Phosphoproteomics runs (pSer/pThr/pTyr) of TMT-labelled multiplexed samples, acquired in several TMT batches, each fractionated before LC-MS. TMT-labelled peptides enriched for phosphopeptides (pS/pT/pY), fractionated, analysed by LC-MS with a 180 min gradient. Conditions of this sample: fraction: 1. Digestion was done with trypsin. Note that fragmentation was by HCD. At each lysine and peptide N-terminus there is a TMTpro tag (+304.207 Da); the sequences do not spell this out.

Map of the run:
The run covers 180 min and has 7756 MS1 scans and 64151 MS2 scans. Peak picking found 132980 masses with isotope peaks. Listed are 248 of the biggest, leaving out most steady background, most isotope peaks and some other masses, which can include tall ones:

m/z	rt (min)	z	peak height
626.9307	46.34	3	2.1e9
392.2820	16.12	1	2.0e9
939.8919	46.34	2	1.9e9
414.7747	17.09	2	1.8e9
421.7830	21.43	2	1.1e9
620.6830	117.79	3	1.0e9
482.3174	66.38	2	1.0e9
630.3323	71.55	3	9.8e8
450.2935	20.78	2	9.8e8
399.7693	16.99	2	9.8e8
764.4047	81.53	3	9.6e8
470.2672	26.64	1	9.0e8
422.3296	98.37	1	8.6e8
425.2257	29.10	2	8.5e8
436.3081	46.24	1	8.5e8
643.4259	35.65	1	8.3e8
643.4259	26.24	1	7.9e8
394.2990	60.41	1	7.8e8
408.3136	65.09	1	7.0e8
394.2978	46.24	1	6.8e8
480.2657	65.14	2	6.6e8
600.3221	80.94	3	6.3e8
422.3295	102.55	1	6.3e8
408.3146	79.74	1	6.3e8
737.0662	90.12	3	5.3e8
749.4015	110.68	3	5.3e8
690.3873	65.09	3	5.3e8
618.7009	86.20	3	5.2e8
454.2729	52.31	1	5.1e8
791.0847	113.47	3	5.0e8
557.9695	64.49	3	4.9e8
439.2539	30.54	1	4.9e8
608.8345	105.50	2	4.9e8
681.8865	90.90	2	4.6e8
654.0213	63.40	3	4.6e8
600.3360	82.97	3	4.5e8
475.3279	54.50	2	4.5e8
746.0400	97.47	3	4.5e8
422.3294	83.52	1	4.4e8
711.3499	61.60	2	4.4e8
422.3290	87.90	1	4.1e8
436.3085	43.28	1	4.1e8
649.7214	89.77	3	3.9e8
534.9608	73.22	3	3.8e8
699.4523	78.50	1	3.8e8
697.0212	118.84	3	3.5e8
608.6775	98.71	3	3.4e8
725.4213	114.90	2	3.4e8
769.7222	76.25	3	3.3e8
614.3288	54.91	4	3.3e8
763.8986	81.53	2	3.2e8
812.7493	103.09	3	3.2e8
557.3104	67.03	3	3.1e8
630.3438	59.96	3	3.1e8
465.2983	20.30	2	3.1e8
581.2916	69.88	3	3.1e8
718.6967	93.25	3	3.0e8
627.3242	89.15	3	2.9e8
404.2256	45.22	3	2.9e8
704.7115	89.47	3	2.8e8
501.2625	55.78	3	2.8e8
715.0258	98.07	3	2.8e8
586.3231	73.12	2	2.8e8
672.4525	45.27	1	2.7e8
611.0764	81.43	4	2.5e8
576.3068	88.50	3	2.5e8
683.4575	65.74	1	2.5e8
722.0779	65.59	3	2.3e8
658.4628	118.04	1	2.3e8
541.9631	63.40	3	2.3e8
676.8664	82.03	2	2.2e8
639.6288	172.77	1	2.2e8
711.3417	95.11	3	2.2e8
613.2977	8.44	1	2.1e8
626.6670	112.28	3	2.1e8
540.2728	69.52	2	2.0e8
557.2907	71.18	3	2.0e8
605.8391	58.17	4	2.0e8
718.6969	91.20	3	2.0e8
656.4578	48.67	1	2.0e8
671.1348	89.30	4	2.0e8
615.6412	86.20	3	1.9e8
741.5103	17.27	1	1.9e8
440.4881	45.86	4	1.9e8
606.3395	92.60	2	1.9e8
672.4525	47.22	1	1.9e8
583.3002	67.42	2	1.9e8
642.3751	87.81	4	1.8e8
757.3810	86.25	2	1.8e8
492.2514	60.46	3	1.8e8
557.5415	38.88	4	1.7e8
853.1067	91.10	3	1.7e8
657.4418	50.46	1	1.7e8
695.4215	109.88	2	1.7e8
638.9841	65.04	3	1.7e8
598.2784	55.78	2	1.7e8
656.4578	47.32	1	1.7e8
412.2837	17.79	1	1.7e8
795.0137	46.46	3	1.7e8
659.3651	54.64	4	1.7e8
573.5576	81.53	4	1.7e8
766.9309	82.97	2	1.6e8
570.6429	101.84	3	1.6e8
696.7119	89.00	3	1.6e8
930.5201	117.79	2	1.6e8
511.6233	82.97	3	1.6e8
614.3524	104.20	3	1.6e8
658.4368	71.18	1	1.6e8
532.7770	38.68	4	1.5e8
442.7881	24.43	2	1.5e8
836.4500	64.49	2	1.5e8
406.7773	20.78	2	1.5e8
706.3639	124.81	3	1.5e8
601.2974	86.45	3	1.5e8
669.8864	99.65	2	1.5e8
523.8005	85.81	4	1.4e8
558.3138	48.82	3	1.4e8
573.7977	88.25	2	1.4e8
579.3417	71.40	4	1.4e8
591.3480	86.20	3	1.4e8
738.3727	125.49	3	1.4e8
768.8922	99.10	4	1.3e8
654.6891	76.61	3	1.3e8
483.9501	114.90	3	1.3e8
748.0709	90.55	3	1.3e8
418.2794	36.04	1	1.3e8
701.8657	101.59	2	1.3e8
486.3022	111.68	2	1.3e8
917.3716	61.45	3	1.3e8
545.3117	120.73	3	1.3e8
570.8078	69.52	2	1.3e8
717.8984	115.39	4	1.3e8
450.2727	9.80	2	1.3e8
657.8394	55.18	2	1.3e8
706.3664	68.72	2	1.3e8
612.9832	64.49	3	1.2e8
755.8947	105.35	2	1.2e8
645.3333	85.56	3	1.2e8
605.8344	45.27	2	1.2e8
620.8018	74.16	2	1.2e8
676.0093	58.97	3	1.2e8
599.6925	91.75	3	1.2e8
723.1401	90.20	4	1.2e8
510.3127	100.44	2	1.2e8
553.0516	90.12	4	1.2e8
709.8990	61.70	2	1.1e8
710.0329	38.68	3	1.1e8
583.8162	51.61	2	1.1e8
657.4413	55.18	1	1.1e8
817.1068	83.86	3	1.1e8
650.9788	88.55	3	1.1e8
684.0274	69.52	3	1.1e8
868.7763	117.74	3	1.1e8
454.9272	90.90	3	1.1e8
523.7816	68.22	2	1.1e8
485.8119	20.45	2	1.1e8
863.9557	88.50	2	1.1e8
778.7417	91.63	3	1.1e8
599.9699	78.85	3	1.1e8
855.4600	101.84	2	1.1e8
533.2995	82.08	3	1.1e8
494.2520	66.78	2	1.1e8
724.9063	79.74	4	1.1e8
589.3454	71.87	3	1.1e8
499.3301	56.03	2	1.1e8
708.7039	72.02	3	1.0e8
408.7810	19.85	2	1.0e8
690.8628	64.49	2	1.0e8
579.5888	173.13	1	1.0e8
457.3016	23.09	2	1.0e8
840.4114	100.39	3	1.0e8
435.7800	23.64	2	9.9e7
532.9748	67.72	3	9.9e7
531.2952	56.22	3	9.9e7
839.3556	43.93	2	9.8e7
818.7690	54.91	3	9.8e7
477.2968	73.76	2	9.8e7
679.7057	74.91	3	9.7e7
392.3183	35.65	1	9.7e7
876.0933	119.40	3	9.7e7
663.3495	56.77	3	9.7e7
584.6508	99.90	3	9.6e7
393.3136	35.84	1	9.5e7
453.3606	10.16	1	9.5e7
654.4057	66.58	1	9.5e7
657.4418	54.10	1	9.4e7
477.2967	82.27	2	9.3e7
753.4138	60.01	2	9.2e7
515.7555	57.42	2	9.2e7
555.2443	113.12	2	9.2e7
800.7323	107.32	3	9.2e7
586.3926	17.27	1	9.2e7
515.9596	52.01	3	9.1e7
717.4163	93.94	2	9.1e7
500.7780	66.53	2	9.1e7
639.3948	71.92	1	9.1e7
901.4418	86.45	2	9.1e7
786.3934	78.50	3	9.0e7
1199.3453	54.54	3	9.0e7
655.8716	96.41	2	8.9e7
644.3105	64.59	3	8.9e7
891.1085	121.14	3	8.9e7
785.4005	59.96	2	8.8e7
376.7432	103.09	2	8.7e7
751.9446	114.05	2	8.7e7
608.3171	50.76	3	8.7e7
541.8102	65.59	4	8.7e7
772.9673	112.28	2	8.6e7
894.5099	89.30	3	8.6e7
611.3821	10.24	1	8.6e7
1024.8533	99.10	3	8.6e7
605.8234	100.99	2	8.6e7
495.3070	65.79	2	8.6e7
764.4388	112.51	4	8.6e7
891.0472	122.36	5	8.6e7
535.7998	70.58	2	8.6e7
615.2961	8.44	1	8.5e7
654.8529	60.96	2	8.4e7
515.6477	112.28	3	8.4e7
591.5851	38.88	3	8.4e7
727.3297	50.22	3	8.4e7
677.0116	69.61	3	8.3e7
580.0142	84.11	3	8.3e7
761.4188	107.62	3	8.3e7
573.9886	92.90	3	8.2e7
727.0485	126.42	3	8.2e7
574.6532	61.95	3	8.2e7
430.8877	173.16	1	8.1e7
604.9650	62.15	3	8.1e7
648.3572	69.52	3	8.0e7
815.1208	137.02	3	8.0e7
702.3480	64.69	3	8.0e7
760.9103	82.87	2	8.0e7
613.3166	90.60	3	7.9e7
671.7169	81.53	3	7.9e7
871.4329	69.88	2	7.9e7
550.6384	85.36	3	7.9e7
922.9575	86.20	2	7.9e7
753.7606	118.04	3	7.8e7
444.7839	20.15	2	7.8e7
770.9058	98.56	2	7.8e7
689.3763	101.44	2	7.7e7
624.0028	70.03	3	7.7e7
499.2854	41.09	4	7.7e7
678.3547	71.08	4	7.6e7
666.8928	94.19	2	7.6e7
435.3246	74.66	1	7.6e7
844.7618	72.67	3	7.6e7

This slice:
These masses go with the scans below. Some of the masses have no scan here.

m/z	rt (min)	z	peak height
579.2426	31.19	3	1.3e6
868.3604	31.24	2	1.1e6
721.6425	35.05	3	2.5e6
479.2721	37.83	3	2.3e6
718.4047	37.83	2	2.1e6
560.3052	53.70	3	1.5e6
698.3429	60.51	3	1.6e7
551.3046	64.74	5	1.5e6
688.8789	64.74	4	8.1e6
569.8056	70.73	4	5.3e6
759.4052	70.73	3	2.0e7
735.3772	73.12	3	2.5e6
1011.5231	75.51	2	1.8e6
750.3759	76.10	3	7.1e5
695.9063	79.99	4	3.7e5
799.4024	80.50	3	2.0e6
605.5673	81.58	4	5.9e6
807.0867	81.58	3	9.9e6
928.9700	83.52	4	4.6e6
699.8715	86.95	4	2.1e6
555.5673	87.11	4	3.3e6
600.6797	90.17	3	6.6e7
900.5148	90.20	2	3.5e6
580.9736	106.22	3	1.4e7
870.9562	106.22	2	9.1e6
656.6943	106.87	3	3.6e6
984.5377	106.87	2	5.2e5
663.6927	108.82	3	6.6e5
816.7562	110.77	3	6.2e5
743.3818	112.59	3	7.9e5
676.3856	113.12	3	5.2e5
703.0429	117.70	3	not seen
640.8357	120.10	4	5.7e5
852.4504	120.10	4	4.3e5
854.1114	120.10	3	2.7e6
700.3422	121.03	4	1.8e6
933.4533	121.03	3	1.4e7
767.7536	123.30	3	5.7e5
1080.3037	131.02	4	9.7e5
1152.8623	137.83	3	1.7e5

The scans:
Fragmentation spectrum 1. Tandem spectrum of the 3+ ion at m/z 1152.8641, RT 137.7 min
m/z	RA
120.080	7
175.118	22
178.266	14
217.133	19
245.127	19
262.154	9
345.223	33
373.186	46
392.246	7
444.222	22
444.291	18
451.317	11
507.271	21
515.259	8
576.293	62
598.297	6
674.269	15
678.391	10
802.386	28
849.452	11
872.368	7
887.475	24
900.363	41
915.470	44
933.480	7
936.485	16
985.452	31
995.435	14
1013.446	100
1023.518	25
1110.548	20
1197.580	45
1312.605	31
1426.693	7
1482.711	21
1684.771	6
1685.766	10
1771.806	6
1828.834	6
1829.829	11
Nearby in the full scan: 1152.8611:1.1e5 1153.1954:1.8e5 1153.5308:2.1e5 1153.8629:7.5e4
Ion assignments: 120.080 = imm. F; 175.118 = y1; 217.133 = PF-CO internal; 245.127 = PF internal; 345.223 = y3; 373.186 = PFQ internal; 392.246 = b1; 444.222 = PFQA internal; 444.291 = y4; 507.271 = b2; 515.259 = PFQAA internal; 576.293 = b3-H3PO4; 674.269 = b3; 678.391 = y6; 802.386 = b5-H3PO4; 849.452 = y8; 872.368 = a5; 900.363 = b5; 915.470 = b6-H3PO4; 936.485 = y9; 985.452 = a6; 995.435 = b6-H2O; 1013.446 = b6; 1023.518 = y10; 1110.548 = y11; 1197.580 = y12; 1312.605 = y13; 1482.711 = y15; 1684.771 = y17; 1685.766 = b13; 1771.806 = y18; 1828.834 = y19; 1829.829 = y19 isotope
Likeliest peptide: SDS[Phospho]PEIPFQAATGSSDGLDSSSSGNSFVGLR
Reliability: very strong, 99%

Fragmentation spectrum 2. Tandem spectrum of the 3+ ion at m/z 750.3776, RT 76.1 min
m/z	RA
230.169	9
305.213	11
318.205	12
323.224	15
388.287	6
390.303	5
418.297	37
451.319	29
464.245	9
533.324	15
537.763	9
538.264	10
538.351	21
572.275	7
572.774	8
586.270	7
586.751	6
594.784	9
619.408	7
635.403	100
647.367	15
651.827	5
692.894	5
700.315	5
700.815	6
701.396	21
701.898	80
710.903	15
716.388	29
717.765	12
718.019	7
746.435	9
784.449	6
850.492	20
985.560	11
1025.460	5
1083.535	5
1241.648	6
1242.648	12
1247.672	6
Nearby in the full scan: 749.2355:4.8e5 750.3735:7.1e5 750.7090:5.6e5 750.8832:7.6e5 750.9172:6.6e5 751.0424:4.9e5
Ion assignments: 305.213 = cleaved tag; 318.205 = y3++; 390.303 = a1; 418.297 = b1; 451.319 = y1; 533.324 = b2; 538.351 = y2; 635.403 = y3; 647.367 = b3; 716.388 = b4-H3PO4; 746.435 = y4-NH3; 850.492 = y5; 1025.460 = b6
Likeliest peptide: LDNS[Phospho]PNM[Oxidation]NISQPSK
Reliability: very strong, 98%

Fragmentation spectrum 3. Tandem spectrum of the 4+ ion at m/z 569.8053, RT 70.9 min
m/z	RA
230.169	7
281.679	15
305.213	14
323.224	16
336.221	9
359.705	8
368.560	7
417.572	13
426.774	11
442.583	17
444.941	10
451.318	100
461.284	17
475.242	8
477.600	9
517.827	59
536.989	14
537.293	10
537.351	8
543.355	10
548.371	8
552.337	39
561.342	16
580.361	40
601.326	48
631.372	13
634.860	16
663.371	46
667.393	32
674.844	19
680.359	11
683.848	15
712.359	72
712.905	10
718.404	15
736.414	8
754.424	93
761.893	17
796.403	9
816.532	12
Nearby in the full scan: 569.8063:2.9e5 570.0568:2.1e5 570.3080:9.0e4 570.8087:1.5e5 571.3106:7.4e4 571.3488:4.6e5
Ion assignments: 281.679 = y2-H2O++; 305.213 = cleaved tag; 426.774 = b2++; 451.318 = y1; 461.284 = b3-H3PO4++; 517.827 = b4-H3PO4++; 561.342 = b5-H3PO4++; 580.361 = y2; 601.326 = b5-H2O++; 634.860 = b6-H3PO4++; 663.371 = b7-H3PO4++; 667.393 = y3; 674.844 = b6-H2O++; 683.848 = b6++; 712.359 = b7++; 712.905 = b8-H3PO4++; 736.414 = y4-H2O; 754.424 = y4; 761.893 = b8++; 796.403 = b9-H2O++
Likeliest peptide: KDS[Phospho]LSM[Oxidation]GVSSEK
Reliability: very strong, 98%

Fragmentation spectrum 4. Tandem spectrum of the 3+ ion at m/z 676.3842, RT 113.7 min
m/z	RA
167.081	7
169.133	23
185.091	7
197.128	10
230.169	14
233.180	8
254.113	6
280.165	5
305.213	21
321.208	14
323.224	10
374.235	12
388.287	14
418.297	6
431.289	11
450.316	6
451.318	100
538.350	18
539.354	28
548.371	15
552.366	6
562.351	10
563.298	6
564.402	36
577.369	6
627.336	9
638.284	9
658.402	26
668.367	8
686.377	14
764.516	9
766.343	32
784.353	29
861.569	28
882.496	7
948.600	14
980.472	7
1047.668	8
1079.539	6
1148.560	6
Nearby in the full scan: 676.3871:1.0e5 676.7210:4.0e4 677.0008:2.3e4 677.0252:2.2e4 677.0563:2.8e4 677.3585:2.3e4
Ion assignments: 167.081 = PS-H2O internal; 169.133 = PV-CO internal; 185.091 = PS internal; 197.128 = PV internal; 305.213 = cleaved tag; 431.289 = y5++; 451.318 = y1; 564.402 = y2; 638.284 = b3-H2O; 686.377 = b4-H3PO4; 764.516 = y4; 766.343 = b4-H2O; 784.353 = b4; 861.569 = y5; 882.496 = b6-H3PO4; 948.600 = y6; 980.472 = b6; 1047.668 = y7; 1079.539 = b7; 1148.560 = b8-H2O
Likeliest peptide: S[Phospho]PSQPVVSPSLIK
Reliability: very strong, 99%

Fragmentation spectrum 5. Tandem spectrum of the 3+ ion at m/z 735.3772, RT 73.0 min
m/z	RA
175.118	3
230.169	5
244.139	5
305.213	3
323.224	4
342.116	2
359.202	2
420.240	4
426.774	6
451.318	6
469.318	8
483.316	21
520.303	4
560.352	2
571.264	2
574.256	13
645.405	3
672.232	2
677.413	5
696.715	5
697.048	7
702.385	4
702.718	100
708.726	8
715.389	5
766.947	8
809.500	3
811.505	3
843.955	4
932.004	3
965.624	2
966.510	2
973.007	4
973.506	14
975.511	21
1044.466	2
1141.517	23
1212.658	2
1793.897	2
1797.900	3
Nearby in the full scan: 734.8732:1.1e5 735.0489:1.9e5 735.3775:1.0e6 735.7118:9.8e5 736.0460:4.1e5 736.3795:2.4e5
Ion assignments: 175.118 = y1; 244.139 = y2-H3PO4; 305.213 = cleaved tag; 342.116 = y2; 420.240 = b1; 426.774 = b2++; 483.316 = b3++; 560.352 = b5++; 571.264 = y11-H3PO4++; 574.256 = y5-H3PO4; 645.405 = b7++; 672.232 = y5; 702.718 = parent-H3PO4+++; 766.947 = b9++; 843.955 = y13-H3PO4++; 932.004 = b12++; 965.624 = b3; 966.510 = b13-H3PO4++; 1044.466 = y10-H3PO4; 1141.517 = y11-H3PO4
Likeliest peptide: DKIPGGLQDSQDS[Phospho]R
Reliability: very strong, 99%

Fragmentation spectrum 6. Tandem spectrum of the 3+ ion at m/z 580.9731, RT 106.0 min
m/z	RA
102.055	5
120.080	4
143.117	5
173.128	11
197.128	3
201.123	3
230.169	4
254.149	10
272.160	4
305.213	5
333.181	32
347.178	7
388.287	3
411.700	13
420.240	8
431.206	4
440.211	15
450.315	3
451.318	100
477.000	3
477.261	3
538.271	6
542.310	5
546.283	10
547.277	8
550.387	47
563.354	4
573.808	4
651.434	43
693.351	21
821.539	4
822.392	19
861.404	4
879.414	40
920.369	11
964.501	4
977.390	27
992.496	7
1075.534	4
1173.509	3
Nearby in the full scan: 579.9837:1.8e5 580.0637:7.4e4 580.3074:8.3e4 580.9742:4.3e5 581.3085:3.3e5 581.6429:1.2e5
Ion assignments: 102.055 = imm. E; 120.080 = imm. F; 173.128 = TV-CO internal; 201.123 = TV internal; 254.149 = GLT-H2O internal; 272.160 = GLT internal; 305.213 = cleaved tag; 420.240 = b1; 451.318 = y1; 477.261 = b2; 546.283 = b3-H3PO4; 550.387 = y2; 651.434 = y3; 693.351 = b4-H3PO4; 821.539 = y5; 822.392 = b5-H3PO4; 879.414 = b6-H3PO4; 920.369 = b5; 977.390 = b6; 992.496 = b7-H3PO4; 1173.509 = b8-H2O
Likeliest peptide: DGS[Phospho]FEGLTVK
Reliability: very strong, 99%

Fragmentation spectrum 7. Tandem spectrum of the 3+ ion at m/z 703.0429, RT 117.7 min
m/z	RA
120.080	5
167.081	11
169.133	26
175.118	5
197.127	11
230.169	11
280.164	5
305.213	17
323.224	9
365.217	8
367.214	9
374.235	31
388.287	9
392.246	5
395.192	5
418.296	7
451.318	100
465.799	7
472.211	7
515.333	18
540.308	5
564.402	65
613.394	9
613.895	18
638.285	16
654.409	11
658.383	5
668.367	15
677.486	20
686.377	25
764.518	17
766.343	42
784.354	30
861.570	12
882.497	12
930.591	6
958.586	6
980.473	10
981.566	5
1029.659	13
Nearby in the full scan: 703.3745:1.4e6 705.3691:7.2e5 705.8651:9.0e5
Compared with scan 4, this peptide measures about 79.98 Da heavier. The peaks in common include that scan's b4, b6, y1, y2, y4 and y5.
Ion assignments: 169.133 = PV-CO internal; 197.127 = PV internal; 305.213 = cleaved tag; 451.318 = y1; 465.799 = y6-H3PO4++; 472.211 = b1; 515.333 = y7-H3PO4++; 564.402 = y2; 613.394 = y9-H3PO4++; 638.285 = b3-H2O; 677.486 = y3; 686.377 = b4-H3PO4; 764.518 = y4; 766.343 = b4-H2O; 784.354 = b4; 861.570 = y5; 882.497 = b6-H3PO4; 930.591 = y6-H3PO4; 980.473 = b6; 981.566 = b7-H3PO4; 1029.659 = y7-H3PO4
Likeliest peptide: S[Phospho]PSQPVVS[Phospho]PSLIK
Reliability: very strong, 98%

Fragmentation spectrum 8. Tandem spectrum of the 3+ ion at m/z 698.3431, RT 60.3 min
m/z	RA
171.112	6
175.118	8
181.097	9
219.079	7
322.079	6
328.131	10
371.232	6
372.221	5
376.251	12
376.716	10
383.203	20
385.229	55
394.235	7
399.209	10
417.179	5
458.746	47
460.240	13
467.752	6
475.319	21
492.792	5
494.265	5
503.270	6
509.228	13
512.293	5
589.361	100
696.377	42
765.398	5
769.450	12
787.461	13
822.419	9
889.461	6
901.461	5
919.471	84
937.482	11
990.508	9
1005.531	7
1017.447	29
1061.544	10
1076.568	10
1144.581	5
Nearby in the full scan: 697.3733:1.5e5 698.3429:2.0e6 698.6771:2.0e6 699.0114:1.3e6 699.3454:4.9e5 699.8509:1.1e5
Ion assignments: 175.118 = y1; 219.079 = M[Oxidation]A internal; 322.079 = PGS[Phospho] internal; 376.251 = b1; 383.203 = y7-H3PO4++; 399.209 = y3; 417.179 = PTM[Oxidation]A internal; 460.240 = y9-H3PO4++; 475.319 = b2; 509.228 = y9++; 512.293 = y4; 589.361 = b3; 696.377 = y6; 765.398 = y7-H3PO4; 769.450 = b5-H2O; 787.461 = b5; 822.419 = y8-H3PO4; 919.471 = y9-H3PO4; 990.508 = y10-H3PO4; 1005.531 = b7; 1017.447 = y9; 1061.544 = y11-H3PO4; 1076.568 = b8
Likeliest peptide: AVNPTM[Oxidation]AAPGS[Phospho]PSLSHR
Reliability: very strong, 99%

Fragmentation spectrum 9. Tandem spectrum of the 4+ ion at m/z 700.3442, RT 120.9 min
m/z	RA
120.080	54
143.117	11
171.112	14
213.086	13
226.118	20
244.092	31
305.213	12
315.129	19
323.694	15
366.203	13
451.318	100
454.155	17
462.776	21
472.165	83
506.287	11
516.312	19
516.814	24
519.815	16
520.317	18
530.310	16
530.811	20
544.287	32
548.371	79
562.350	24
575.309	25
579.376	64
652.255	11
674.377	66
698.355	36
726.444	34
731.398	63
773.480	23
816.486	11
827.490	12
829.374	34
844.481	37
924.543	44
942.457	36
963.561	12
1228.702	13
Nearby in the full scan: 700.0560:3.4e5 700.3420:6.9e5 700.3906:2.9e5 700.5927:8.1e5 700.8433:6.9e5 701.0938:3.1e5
Ion assignments: 120.080 = imm. F; 143.117 = GI-CO internal; 171.112 = GI internal; 213.086 = PD internal; 244.092 = QD internal; 305.213 = cleaved tag; 315.129 = QDA internal; 451.318 = y1; 462.776 = y5++; 472.165 = PDGSD internal; 506.287 = b2; 562.350 = y2-NH3; 575.309 = b3-H3PO4; 579.376 = y2; 674.377 = b4-H3PO4; 698.355 = y10++; 726.444 = y3; 731.398 = b5-H3PO4; 827.490 = y4; 829.374 = b5; 844.481 = b6-H3PO4; 924.543 = y5; 942.457 = b6
Likeliest peptide: SNS[Phospho]VGIQDAFPDGSDPTFQK
Reliability: very strong, 98%

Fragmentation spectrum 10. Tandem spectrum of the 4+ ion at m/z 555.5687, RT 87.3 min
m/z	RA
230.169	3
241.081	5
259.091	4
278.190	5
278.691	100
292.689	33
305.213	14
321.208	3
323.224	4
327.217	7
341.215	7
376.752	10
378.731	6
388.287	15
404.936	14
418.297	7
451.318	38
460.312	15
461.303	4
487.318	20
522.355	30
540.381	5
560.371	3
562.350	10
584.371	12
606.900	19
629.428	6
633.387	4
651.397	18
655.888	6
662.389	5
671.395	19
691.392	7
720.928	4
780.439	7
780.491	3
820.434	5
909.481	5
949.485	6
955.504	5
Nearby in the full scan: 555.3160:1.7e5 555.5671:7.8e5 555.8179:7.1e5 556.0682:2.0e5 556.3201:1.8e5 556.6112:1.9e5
Ion assignments: 241.081 = EE-H2O internal; 259.091 = EE internal; 305.213 = cleaved tag; 418.297 = b1; 451.318 = y1; 487.318 = b2-H3PO4; 522.355 = y2; 562.350 = KE internal; 584.371 = b3-H3PO4; 606.900 = b6-H3PO4++; 629.428 = PVK internal; 633.387 = y3-H2O; 651.397 = y3; 655.888 = b6++; 662.389 = y6-H2O++; 671.395 = y6++; 691.392 = KEE internal; 720.928 = y7++; 780.439 = y4; 780.491 = b5-H3PO4; 820.434 = KEEE internal; 909.481 = y5
Likeliest peptide: IS[Phospho]PPVKEEEAK
Reliability: very strong, 98%

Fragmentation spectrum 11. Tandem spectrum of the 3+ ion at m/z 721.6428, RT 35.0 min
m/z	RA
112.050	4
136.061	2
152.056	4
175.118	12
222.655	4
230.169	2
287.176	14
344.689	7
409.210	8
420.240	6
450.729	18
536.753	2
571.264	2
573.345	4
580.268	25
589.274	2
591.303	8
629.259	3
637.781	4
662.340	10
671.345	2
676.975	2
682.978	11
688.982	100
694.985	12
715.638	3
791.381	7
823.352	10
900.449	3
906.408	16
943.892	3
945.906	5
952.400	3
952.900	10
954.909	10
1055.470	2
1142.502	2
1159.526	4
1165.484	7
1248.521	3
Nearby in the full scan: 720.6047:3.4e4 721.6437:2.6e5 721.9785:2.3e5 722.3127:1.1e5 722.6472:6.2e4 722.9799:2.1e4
Ion assignments: 175.118 = y1; 222.655 = y3++; 287.176 = y4++; 344.689 = y5++; 409.210 = y6++; 420.240 = b1; 450.729 = y7-H3PO4++; 536.753 = y9-H3PO4++; 573.345 = y4; 580.268 = y10-H3PO4++; 591.303 = b3; 629.259 = y10++; 637.781 = y11-H3PO4++; 662.340 = b4; 671.345 = y5-NH3; 688.982 = parent-H3PO4+++; 715.638 = parent-H2O+++; 791.381 = b5; 823.352 = y15-H3PO4++; 900.449 = y7-H3PO4; 906.408 = b6; 945.906 = b15-H3PO4++; 1159.526 = y10-H3PO4; 1165.484 = b9; 1248.521 = b10-H3PO4
Likeliest peptide: DNGAEDSGDT[Phospho]EDELRR
Reliability: very strong, 99%

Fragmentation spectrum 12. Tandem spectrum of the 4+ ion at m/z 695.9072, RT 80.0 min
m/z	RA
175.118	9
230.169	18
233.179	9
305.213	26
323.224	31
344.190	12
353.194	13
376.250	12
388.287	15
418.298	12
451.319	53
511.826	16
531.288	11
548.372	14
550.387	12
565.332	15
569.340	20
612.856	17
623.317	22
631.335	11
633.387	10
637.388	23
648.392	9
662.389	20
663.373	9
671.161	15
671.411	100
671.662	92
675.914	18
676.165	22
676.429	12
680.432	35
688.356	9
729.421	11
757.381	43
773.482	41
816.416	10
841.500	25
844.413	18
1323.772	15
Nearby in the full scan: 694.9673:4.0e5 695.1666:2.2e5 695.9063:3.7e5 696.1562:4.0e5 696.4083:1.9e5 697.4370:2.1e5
Ion assignments: 305.213 = cleaved tag; 451.319 = y1; 511.826 = b4++; 550.387 = y2; 569.340 = b5++; 612.856 = b6++; 637.388 = b10+++; 662.389 = b7++; 671.411 = parent-H3PO4++++; 671.662 = parent-H3PO4++++ isotope; 676.429 = y4-H3PO4; 680.432 = y8-H3PO4++; 729.421 = y8++; 757.381 = y4-NH3; 773.482 = y5-H3PO4; 1323.772 = b7
Likeliest peptide: KVADDSVPGKPGS[Phospho]VK
Reliability: strong, 95%

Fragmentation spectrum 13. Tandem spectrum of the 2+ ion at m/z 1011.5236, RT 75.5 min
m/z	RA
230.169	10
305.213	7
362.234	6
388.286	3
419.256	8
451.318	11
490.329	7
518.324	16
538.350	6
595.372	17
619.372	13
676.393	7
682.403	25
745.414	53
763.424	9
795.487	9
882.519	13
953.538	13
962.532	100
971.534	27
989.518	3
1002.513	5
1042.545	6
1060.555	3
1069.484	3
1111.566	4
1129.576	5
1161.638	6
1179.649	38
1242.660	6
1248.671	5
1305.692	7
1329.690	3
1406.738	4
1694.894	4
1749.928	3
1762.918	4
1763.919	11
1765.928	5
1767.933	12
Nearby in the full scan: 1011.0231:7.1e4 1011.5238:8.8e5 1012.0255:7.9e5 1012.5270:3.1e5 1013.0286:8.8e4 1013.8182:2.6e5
Ion assignments: none made
Likeliest peptide: not identified

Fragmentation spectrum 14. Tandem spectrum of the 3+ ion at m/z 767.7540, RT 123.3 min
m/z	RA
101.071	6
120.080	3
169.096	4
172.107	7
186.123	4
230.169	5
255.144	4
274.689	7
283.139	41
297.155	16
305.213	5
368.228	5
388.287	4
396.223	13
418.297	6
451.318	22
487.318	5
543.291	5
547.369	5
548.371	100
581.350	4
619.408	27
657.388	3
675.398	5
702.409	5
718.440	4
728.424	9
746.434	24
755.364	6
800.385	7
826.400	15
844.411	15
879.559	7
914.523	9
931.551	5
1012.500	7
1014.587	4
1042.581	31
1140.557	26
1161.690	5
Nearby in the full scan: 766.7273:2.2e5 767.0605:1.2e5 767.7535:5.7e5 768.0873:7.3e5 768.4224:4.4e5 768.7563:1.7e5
Ion assignments: 101.071 = imm. Q; 120.080 = imm. F; 169.096 = AP internal; 274.689 = y2++; 283.139 = QPG internal; 297.155 = PAQ internal; 305.213 = cleaved tag; 396.223 = PGQL internal; 418.297 = b1; 451.318 = y1; 487.318 = b2-H3PO4; 543.291 = PGQLF internal; 548.371 = y2; 581.350 = y8++; 619.408 = y3; 675.398 = b4-H3PO4; 746.434 = b5-H3PO4; 755.364 = b4-H2O; 826.400 = b5-H2O; 844.411 = b5; 879.559 = y5; 914.523 = b7-H3PO4; 1012.500 = b7; 1042.581 = b8-H3PO4; 1140.557 = b8; 1161.690 = y8
Likeliest peptide: LS[Phospho]STAPAQPGQLFAPK
Reliability: strong, 85%
Other candidates: LSS[Phospho]TAPAQPGQLFAPK, very weak, 15%
The peaks do not settle the modification site.

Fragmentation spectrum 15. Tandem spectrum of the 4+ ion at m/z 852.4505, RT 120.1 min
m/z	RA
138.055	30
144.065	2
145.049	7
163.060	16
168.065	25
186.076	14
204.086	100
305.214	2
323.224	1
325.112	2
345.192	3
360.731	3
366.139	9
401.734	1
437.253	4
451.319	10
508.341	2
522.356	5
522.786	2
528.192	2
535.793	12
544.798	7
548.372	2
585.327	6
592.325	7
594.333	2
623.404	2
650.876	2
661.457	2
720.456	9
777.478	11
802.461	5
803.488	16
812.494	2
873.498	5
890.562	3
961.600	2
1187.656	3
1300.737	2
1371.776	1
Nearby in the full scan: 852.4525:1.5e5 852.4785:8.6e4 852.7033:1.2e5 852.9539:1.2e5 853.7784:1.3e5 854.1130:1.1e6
Ion assignments: 305.214 = cleaved tag; 360.731 = y4++; 451.319 = y1; 522.356 = y2; 592.325 = b3; 623.404 = y3; 720.456 = y4; 777.478 = y5; 802.461 = b5; 873.498 = b6; 890.562 = y6; 961.600 = y7; 1187.656 = b9; 1300.737 = b10; 1371.776 = b11
Likeliest peptide: SAEPLANTVLASETEEEGNAQALGPTAK
Reliability: strong, 90%

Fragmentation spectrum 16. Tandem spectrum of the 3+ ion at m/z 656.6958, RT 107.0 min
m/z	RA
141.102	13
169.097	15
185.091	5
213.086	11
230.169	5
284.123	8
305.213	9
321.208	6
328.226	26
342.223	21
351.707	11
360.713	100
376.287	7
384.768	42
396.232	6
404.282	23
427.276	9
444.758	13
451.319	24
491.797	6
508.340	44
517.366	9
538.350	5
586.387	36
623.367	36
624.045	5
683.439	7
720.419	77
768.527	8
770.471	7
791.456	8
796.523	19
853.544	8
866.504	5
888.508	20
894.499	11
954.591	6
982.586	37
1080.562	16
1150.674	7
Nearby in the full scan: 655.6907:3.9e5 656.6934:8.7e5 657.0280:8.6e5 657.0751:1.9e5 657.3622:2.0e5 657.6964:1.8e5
Ion assignments: 141.102 = PA-CO internal; 169.097 = PA internal; 185.091 = PD-CO internal; 213.086 = PD internal; 284.123 = GEP internal; 305.213 = cleaved tag; 351.707 = y4-H2O++; 360.713 = y4++; 376.287 = a1; 396.232 = y5++; 404.282 = b1; 444.758 = y6++; 451.319 = y1; 508.340 = y2; 517.366 = b2; 586.387 = b3-H3PO4; 623.367 = y3; 683.439 = b4-H3PO4; 720.419 = y4; 791.456 = y5; 796.523 = b5-H3PO4; 853.544 = b6-H3PO4; 866.504 = a5; 888.508 = y6; 894.499 = b5; 982.586 = b7-H3PO4; 1080.562 = b7; 1150.674 = b9-H3PO4
Likeliest peptide: VLS[Phospho]PIGEPAPDGK
Reliability: very strong, 99%

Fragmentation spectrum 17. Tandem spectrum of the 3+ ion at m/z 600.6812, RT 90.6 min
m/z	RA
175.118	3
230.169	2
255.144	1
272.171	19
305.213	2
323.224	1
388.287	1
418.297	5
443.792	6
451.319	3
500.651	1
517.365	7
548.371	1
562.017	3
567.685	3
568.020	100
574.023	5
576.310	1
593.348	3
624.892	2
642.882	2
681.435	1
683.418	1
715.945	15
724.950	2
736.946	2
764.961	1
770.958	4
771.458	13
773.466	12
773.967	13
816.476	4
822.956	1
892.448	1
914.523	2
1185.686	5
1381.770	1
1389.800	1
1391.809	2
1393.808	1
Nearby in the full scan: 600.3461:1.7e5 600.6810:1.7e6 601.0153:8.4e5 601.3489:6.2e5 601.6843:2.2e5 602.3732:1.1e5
Ion assignments: 175.118 = y1; 255.144 = y2-NH3; 272.171 = y2; 305.213 = cleaved tag; 418.297 = b1; 443.792 = y5-H3PO4++; 517.365 = b2; 568.020 = parent-H3PO4+++; 593.348 = y8-H3PO4++; 624.892 = b6++; 642.882 = y9-H3PO4++; 681.435 = b7++; 715.945 = b8-H3PO4++; 816.476 = b5; 1185.686 = y8-H3PO4
Likeliest peptide: LVPSDKLS[Phospho]PR
Reliability: very strong, 99%

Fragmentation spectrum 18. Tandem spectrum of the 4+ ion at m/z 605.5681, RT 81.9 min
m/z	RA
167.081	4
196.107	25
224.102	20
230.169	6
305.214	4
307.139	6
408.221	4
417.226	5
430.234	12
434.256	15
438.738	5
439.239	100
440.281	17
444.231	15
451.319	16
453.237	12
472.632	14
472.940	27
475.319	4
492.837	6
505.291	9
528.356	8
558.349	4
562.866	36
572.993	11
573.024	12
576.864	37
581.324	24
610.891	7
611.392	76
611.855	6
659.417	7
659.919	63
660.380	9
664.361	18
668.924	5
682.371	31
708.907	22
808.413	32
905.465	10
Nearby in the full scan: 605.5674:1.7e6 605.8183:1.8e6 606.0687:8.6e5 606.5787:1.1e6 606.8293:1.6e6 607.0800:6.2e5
Ion assignments: 305.214 = cleaved tag; 434.256 = b1; 451.319 = y1; 472.940 = y7+++; 492.837 = y3++; 505.291 = y8+++; 528.356 = y4++; 562.866 = y5-H3PO4++; 581.324 = b2; 611.392 = y6-H3PO4++; 611.855 = y5++; 659.919 = y7-H3PO4++; 660.380 = y6++; 664.361 = b3-H2O; 682.371 = b3; 708.907 = y7++; 808.413 = b5-H3PO4; 905.465 = b6-H3PO4
Likeliest peptide: EFTGS[Phospho]PPPS[Phospho]ATKK
Reliability: strong, 95%

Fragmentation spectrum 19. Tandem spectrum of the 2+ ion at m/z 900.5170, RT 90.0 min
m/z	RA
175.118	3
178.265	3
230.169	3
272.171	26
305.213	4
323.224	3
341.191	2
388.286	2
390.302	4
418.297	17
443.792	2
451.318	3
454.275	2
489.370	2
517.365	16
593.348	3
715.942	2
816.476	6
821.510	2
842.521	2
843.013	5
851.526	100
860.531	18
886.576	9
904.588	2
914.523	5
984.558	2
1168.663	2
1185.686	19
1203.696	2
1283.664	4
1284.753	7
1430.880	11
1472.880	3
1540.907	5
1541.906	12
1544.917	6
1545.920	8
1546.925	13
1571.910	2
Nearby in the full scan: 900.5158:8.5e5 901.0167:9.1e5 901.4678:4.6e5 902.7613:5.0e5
Same neutral mass as scan 17, in a different charge state. Shared peaks include scan 17's b1, b2, b5, y1 and y2.
Ion assignments: 175.118 = y1; 272.171 = y2; 305.213 = cleaved tag; 341.191 = y3-H3PO4; 390.302 = a1; 418.297 = b1; 443.792 = y5-H3PO4++; 454.275 = y4-H3PO4; 489.370 = a2; 517.365 = b2; 593.348 = y8-H3PO4++; 715.942 = b8-H3PO4++; 816.476 = b5; 851.526 = parent-H3PO4++; 886.576 = y5-H3PO4; 984.558 = y5; 1185.686 = y8-H3PO4; 1283.664 = y8; 1284.753 = y9-H3PO4; 1430.880 = b8-H3PO4
Likeliest peptide: LVPSDKLS[Phospho]PR
Reliability: very strong, 99%

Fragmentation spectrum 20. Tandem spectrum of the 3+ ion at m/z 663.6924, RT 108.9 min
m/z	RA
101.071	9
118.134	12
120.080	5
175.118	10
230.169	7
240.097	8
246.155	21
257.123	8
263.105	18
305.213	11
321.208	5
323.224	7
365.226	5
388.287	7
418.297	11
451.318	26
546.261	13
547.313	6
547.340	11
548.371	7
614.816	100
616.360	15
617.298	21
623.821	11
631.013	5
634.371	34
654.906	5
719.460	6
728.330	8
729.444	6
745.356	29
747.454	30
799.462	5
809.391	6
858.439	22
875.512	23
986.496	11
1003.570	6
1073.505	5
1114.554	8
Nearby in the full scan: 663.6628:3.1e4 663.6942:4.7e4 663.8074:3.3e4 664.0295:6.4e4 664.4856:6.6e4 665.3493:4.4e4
Ion assignments: 101.071 = imm. Q; 175.118 = y1; 246.155 = y2; 257.123 = QQ internal; 305.213 = cleaved tag; 418.297 = b1; 546.261 = y5; 547.340 = b2; 616.360 = b3-H2O; 617.298 = y6; 634.371 = b3; 719.460 = a4; 728.330 = y7-NH3; 729.444 = b4-H2O; 745.356 = y7; 747.454 = b4; 858.439 = y8; 875.512 = b5; 986.496 = y9; 1003.570 = b6; 1114.554 = y10
Likeliest peptide: LESLQQQLQAANDAR
Reliability: very strong, 99%

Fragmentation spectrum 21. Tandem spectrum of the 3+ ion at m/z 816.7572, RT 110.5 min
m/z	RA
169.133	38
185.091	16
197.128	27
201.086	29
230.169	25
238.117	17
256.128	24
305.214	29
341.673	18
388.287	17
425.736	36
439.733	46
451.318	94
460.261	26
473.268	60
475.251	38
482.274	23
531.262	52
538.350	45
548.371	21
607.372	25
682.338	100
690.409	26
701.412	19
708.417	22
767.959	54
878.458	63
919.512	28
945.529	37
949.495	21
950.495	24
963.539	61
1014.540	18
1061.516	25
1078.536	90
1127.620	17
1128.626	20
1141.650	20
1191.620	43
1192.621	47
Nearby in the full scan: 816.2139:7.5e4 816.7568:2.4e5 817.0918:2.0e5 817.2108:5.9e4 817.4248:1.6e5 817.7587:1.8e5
Ion assignments: 169.133 = PV-CO internal; 185.091 = PS internal; 197.128 = PV internal; 201.086 = AE internal; 238.117 = PSA-H2O internal; 256.128 = PSA internal; 305.214 = cleaved tag; 451.318 = y1; 482.274 = y7-H3PO4++; 531.262 = y7++; 538.350 = y2; 607.372 = y3-H3PO4; 682.338 = b3; 708.417 = y4-H3PO4; 878.458 = b5; 949.495 = b6; 950.495 = b6 isotope; 963.539 = y7-H3PO4; 1014.540 = b7-CH4SO; 1061.516 = y7; 1078.536 = b7; 1127.620 = b8-CH4SO; 1128.626 = b8-CH4SO isotope; 1191.620 = b8; 1192.621 = b8 isotope
Likeliest peptide: TM[Oxidation]EPVAELPVPSATS[Phospho]SK
Reliability: strong, 90%
Other candidates: TM[Oxidation]EPVAELPVPSAT[Phospho]SSK, very weak, 5%
The peaks do not settle the modification site.

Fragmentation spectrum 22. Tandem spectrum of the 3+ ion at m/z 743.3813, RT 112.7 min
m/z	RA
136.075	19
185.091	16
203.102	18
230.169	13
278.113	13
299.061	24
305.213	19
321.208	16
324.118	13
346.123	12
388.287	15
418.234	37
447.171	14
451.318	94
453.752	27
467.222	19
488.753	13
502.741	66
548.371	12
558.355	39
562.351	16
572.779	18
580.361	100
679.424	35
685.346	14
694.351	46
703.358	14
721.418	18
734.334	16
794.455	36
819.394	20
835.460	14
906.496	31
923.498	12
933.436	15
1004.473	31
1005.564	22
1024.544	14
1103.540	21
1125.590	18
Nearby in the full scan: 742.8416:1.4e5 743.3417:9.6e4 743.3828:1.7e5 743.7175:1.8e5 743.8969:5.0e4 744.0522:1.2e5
Ion assignments: 136.075 = imm. Y; 185.091 = TT-H2O internal; 203.102 = TT internal; 278.113 = YN internal; 305.213 = cleaved tag; 346.123 = TED internal; 447.171 = TTED internal; 451.318 = y1; 558.355 = b3-H3PO4; 562.351 = y2-H2O; 580.361 = y2; 679.424 = y3; 721.418 = b4-H3PO4; 794.455 = y4; 819.394 = b4; 835.460 = b5-H3PO4; 906.496 = b6-H3PO4; 923.498 = y5; 933.436 = b5; 1004.473 = b6; 1005.564 = b7-H3PO4; 1024.544 = y6; 1103.540 = b7; 1125.590 = y7
Likeliest peptide: AS[Phospho]LYNAVTTEDVEK
Reliability: strong, 95%

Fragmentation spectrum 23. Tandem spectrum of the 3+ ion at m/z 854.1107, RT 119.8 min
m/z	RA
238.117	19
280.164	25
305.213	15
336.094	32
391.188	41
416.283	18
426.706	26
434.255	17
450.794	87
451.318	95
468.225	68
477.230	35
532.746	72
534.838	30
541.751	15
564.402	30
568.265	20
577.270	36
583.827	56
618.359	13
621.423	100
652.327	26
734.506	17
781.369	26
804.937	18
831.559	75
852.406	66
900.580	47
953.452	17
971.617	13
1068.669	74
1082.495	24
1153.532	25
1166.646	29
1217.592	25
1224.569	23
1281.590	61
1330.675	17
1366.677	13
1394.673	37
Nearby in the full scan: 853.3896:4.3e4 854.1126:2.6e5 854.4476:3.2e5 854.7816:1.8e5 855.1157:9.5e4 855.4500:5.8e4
Ion assignments: 305.213 = cleaved tag; 336.094 = PAS[Phospho] internal; 416.283 = y5++; 434.255 = b1; 450.794 = y6-H3PO4++; 451.318 = y1; 534.838 = y8-H3PO4++; 564.402 = y2; 583.827 = y8++; 621.423 = y3; 652.327 = b3; 734.506 = y4; 781.369 = b4; 831.559 = y5; 852.406 = b5; 900.580 = y6-H3PO4; 953.452 = b6; 971.617 = y7-H3PO4; 1068.669 = y8-H3PO4; 1082.495 = b7; 1153.532 = b8; 1166.646 = y8; 1217.592 = b10-CH4SO; 1224.569 = b9; 1281.590 = b10; 1330.675 = b11-CH4SO; 1366.677 = a11; 1394.673 = b11
Likeliest peptide: EAM[Oxidation]EATEAAGLPAS[Phospho]PLGLK
Reliability: very strong, 99%

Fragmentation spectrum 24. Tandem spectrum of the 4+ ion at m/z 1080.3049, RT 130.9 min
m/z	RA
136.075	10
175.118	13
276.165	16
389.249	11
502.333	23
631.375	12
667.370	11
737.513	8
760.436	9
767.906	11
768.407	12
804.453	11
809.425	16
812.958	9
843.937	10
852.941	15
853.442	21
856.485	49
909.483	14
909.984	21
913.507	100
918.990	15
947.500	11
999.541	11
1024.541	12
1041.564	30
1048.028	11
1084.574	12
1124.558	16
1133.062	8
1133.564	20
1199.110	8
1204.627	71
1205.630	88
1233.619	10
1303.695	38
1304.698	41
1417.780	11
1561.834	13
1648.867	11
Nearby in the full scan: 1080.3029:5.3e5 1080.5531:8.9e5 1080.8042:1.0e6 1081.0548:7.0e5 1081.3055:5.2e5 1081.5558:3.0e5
Ion assignments: 136.075 = imm. Y; 175.118 = y1; 276.165 = y2; 389.249 = y3; 502.333 = y4; 631.375 = y5; 667.370 = b6++; 737.513 = b1; 767.906 = b8++; 768.407 = b8++ isotope; 809.425 = b9-H2O++; 812.958 = b10-H3PO4++; 852.941 = b10-H2O++; 853.442 = b10-H2O++ isotope; 856.485 = y8; 909.483 = b11-H2O++; 909.984 = b11-H2O++ isotope; 913.507 = y9; 1024.541 = y10-NH3; 1041.564 = y10; 1048.028 = b14++; 1133.062 = b16-H2O++; 1133.564 = b16-NH3++; 1204.627 = y11; 1205.630 = y11 isotope; 1233.619 = b18-NH3++; 1303.695 = y12; 1304.698 = y12 isotope
Likeliest peptide: KSS[Phospho]LTQSNTSLGSDSTLSSTSGSLVYQGPGAELLTR
Reliability: very weak, 35%
Other candidates: KS[Phospho]SLTQSNTSLGSDSTLSSTSGSLVYQGPGAELLTR, very weak, 25%; KSSLT[Phospho]QSNTSLGSDSTLSSTSGSLVYQGPGAELLTR, very weak, 15%; KSSLTQS[Phospho]NTSLGSDSTLSSTSGSLVYQGPGAELLTR, very weak, 5%; anything else, very weak, 20%
The peaks do not settle the modification site.

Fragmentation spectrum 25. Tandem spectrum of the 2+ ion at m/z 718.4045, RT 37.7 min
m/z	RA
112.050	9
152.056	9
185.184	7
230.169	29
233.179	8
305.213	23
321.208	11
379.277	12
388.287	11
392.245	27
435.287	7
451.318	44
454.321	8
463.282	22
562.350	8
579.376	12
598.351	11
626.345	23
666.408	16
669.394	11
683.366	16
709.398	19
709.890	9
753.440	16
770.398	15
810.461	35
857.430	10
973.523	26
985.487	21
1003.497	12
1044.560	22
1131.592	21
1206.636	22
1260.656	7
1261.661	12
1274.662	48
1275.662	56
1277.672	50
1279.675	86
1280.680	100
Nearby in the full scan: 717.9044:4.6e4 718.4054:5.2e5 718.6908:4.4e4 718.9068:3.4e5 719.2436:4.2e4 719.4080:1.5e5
Ion assignments: 305.213 = cleaved tag; 392.245 = b1; 435.287 = a2; 451.318 = y1; 463.282 = b2; 562.350 = y2-NH3; 579.376 = y2; 598.351 = a3; 626.345 = b3; 666.408 = y3; 683.366 = b4; 709.398 = parent-H2O++; 709.890 = parent-NH3++; 753.440 = y4; 770.398 = b5; 810.461 = y5; 857.430 = b6; 973.523 = y6; 985.487 = b7; 1044.560 = y7
Likeliest peptide: SAYGSSQK
Reliability: very strong, 99%

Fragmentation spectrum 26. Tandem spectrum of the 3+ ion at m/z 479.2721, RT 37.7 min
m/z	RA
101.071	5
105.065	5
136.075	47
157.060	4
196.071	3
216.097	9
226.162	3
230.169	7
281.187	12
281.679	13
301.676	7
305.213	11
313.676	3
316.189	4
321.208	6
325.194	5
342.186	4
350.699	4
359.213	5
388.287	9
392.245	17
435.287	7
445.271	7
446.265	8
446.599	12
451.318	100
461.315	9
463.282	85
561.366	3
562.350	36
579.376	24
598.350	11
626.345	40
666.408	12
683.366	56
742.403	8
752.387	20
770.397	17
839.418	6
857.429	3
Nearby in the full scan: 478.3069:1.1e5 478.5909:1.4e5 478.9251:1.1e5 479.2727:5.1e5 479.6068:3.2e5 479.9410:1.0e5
Same neutral mass as scan 25, at another charge and at about the same time. The peaks in common include scan 25's b2, b3, b4, b5, b6, y1, y2 and y3.
Ion assignments: 101.071 = imm. Q; 136.075 = imm. Y; 216.097 = SQ internal; 226.162 = y1++; 281.679 = y2-NH3++; 305.213 = cleaved tag; 325.194 = y3-NH3++; 392.245 = b1; 435.287 = a2; 445.271 = b2-H2O; 451.318 = y1; 463.282 = b2; 561.366 = y2-H2O; 562.350 = y2-NH3; 579.376 = y2; 598.350 = a3; 626.345 = b3; 666.408 = y3; 683.366 = b4; 742.403 = a5; 752.387 = b5-H2O; 770.397 = b5; 839.418 = b6-H2O; 857.429 = b6
Likeliest peptide: SAYGSSQK
Reliability: very strong, 99%

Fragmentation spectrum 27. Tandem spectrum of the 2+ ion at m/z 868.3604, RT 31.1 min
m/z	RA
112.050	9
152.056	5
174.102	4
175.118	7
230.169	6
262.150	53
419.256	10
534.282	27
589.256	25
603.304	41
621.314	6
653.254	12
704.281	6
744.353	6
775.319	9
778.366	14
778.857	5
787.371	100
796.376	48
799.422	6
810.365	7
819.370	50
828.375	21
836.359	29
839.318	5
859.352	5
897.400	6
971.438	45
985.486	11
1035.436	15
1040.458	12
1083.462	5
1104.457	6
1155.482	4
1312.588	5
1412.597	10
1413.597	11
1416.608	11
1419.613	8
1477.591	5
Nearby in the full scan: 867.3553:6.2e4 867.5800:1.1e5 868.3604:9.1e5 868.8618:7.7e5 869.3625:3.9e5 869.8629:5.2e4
Ion assignments: 175.118 = y1; 262.150 = y2; 419.256 = b1; 534.282 = b2; 589.256 = y5-CH4SO; 603.304 = b3-H3PO4; 653.254 = y5; 704.281 = y6-CH4SO; 775.319 = y7-CH4SO; 799.422 = b5-H3PO4; 819.370 = parent-H3PO4++; 836.359 = parent-CH4SO++; 839.318 = y7; 859.352 = parent-H2O++; 897.400 = b5; 971.438 = y9-CH4SO; 985.486 = b7-H3PO4; 1035.436 = y9; 1083.462 = b7; 1104.457 = y10-H3PO4
Likeliest peptide: NDS[Phospho]PVADM[Oxidation]EDSR
Reliability: very strong, 99%

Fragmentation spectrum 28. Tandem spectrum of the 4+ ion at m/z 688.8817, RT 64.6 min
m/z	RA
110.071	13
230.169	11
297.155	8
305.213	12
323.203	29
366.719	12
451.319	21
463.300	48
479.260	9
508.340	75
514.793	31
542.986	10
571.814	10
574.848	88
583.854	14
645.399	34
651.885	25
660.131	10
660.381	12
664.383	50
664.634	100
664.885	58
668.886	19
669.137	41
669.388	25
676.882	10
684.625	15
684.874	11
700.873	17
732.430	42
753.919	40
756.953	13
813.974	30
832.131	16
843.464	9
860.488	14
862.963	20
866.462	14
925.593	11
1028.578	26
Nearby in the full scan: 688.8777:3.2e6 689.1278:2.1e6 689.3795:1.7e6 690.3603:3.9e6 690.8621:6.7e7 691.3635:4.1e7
Ion assignments: 110.071 = imm. H; 297.155 = PAQ internal; 305.213 = cleaved tag; 323.203 = y3++; 366.719 = y4++; 451.319 = y1; 463.300 = b3++; 479.260 = PGPIN internal; 508.340 = y2; 514.793 = y7++; 571.814 = y8++; 574.848 = b6-H3PO4++; 645.399 = y3; 651.885 = b8-H3PO4++; 664.383 = parent-H3PO4++++; 664.634 = parent-H3PO4++++ isotope; 664.885 = parent-H3PO4++++ 2nd isotope; 676.882 = y10++; 684.625 = parent-NH3++++; 684.874 = parent-NH3++++ isotope; 700.873 = b8++; 732.430 = y4; 753.919 = y12++; 756.953 = b10-H3PO4++; 813.974 = b11-H3PO4++; 843.464 = y5-NH3; 860.488 = y5; 862.963 = b11++; 925.593 = b3; 1028.578 = y7
Likeliest peptide: TSKPGS[Phospho]PGPINPAQSHGK
Reliability: very strong, 98%

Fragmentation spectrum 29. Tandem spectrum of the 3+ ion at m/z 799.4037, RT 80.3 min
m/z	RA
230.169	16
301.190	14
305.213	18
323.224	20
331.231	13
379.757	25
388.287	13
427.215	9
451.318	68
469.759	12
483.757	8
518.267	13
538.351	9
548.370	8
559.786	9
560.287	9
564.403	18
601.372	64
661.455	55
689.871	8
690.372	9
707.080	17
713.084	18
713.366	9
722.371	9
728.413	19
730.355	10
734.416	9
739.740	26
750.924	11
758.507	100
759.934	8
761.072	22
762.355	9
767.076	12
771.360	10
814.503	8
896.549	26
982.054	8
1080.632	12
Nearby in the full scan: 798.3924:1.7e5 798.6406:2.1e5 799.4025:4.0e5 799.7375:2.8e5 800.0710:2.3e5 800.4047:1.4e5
Ion assignments: 301.190 = b3-H3PO4++; 305.213 = cleaved tag; 331.231 = y3++; 379.757 = y4++; 427.215 = b5++; 451.318 = y1; 483.757 = b6++; 518.267 = b7-H3PO4++; 564.403 = y2; 601.372 = b3-H3PO4; 661.455 = y3; 758.507 = y4
Likeliest peptide: RAS[Phospho]PGLS[Phospho]M[Oxidation]PSSSPPIK
Reliability: weak, 55%
Other candidates: RAS[Phospho]PGLSM[Oxidation]PSSS[Phospho]PPIK, very weak, 30%; anything else, very weak, 15%
The peaks do not settle the modification site.

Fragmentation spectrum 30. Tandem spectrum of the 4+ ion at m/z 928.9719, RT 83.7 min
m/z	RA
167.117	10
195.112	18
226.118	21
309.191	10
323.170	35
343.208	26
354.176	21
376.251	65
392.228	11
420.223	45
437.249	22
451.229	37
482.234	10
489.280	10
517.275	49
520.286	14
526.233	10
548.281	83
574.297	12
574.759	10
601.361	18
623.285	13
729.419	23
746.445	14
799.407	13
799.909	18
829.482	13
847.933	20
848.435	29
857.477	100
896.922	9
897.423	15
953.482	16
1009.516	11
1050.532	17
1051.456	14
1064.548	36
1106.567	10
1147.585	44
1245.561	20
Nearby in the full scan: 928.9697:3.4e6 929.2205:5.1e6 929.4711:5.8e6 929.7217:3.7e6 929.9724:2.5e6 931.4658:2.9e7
Ion assignments: 167.117 = PP-CO internal; 195.112 = PP internal; 226.118 = PQ internal; 323.170 = QPP internal; 343.208 = y3; 354.176 = PQQ internal; 376.251 = b1; 420.223 = QPPP internal; 451.229 = QQPP internal; 482.234 = PQQQ internal; 517.275 = PPPPQ internal; 526.233 = y9++; 548.281 = PPPQQ internal; 574.297 = y11-H3PO4++; 574.759 = y10++; 601.361 = b3; 623.285 = y11++; 729.419 = b4; 799.407 = y15-H3PO4++; 799.909 = y15-H3PO4++ isotope; 829.482 = a5; 847.933 = y16-H3PO4++; 848.435 = y16-H3PO4++ isotope; 857.477 = b5; 896.922 = y16++; 897.423 = y16++ isotope; 953.482 = y9-H3PO4; 1050.532 = y10-H3PO4; 1051.456 = y9; 1147.585 = y11-H3PO4; 1245.561 = y11
Likeliest peptide: APQQQPPPQQPPPPQPPPQQPPPPPSYS[Phospho]PAR
Reliability: moderate, 75%
Other candidates: APQQQPPPQQPPPPQPPPQQPPPPPS[Phospho]YSPAR, very weak, 15%
The peaks do not settle the modification site.

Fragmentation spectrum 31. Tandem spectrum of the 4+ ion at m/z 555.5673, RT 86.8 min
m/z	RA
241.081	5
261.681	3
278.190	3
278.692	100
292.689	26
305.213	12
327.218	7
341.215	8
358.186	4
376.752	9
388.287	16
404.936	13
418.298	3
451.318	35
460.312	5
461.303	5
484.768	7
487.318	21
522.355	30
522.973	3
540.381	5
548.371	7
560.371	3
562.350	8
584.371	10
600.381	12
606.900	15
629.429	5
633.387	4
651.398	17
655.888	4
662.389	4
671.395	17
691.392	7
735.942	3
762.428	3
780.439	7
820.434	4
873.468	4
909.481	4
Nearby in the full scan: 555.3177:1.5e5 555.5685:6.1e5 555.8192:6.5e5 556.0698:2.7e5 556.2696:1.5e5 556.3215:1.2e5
Same precursor as scan 10. Recurring here: scan 10's b1, b6++, y1, y2, y3, y4, y5 and y6++.
Ion assignments: 261.681 = y2++; 305.213 = cleaved tag; 418.298 = b1; 451.318 = y1; 487.318 = b2-H3PO4; 522.355 = y2; 584.371 = b3-H3PO4; 606.900 = b6-H3PO4++; 629.429 = PVK internal; 633.387 = y3-H2O; 651.398 = y3; 655.888 = b6++; 662.389 = y6-H2O++; 671.395 = y6++; 691.392 = KEE internal; 735.942 = b8-H3PO4++; 762.428 = y4-H2O; 780.439 = y4; 820.434 = KEEE internal; 909.481 = y5
Likeliest peptide: IS[Phospho]PPVKEEEAK
Reliability: very strong, 98%

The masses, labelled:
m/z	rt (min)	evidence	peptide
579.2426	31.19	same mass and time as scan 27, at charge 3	NDS[Phospho]PVADM[Oxidation]EDSR
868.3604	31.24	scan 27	NDS[Phospho]PVADM[Oxidation]EDSR
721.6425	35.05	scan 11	DNGAEDSGDT[Phospho]EDELRR
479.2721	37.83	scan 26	SAYGSSQK
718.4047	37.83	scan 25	SAYGSSQK
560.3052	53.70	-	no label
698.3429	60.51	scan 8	AVNPTM[Oxidation]AAPGS[Phospho]PSLSHR
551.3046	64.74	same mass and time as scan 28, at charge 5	TSKPGS[Phospho]PGPINPAQSHGK
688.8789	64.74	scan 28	TSKPGS[Phospho]PGPINPAQSHGK
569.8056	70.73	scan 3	KDS[Phospho]LSM[Oxidation]GVSSEK
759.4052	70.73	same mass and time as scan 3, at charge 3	KDS[Phospho]LSM[Oxidation]GVSSEK
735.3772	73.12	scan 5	DKIPGGLQDSQDS[Phospho]R
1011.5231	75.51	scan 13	no label
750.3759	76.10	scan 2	LDNS[Phospho]PNM[Oxidation]NISQPSK
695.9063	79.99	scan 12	KVADDSVPGKPGS[Phospho]VK
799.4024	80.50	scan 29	RAS[Phospho]PGLS[Phospho]M[Oxidation]PSSSPPIK (site uncertain)
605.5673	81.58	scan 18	EFTGS[Phospho]PPPS[Phospho]ATKK
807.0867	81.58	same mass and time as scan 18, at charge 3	EFTGS[Phospho]PPPS[Phospho]ATKK
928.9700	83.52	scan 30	APQQQPPPQQPPPPQPPPQQPPPPPSYS[Phospho]PAR (site uncertain)
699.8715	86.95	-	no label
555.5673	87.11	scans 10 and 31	IS[Phospho]PPVKEEEAK
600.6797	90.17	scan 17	LVPSDKLS[Phospho]PR
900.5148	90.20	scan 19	LVPSDKLS[Phospho]PR
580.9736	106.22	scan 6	DGS[Phospho]FEGLTVK
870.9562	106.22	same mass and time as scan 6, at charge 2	DGS[Phospho]FEGLTVK
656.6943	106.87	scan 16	VLS[Phospho]PIGEPAPDGK
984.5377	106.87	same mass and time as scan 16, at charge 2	VLS[Phospho]PIGEPAPDGK
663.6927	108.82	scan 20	LESLQQQLQAANDAR
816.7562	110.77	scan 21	TM[Oxidation]EPVAELPVPSATS[Phospho]SK (site uncertain)
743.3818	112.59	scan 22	AS[Phospho]LYNAVTTEDVEK
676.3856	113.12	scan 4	S[Phospho]PSQPVVSPSLIK
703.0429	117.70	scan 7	S[Phospho]PSQPVVS[Phospho]PSLIK
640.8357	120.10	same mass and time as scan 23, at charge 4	EAM[Oxidation]EATEAAGLPAS[Phospho]PLGLK
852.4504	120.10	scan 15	SAEPLANTVLASETEEEGNAQALGPTAK
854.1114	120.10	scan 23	EAM[Oxidation]EATEAAGLPAS[Phospho]PLGLK
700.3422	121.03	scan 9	SNS[Phospho]VGIQDAFPDGSDPTFQK
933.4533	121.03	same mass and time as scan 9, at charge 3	SNS[Phospho]VGIQDAFPDGSDPTFQK
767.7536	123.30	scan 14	LS[Phospho]STAPAQPGQLFAPK (site uncertain)
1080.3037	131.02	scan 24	KSS[Phospho]LTQSNTSLGSDSTLSSTSGSLVYQGPGAELLTR (site uncertain)
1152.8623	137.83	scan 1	SDS[Phospho]PEIPFQAATGSSDGLDSSSSGNSFVGLR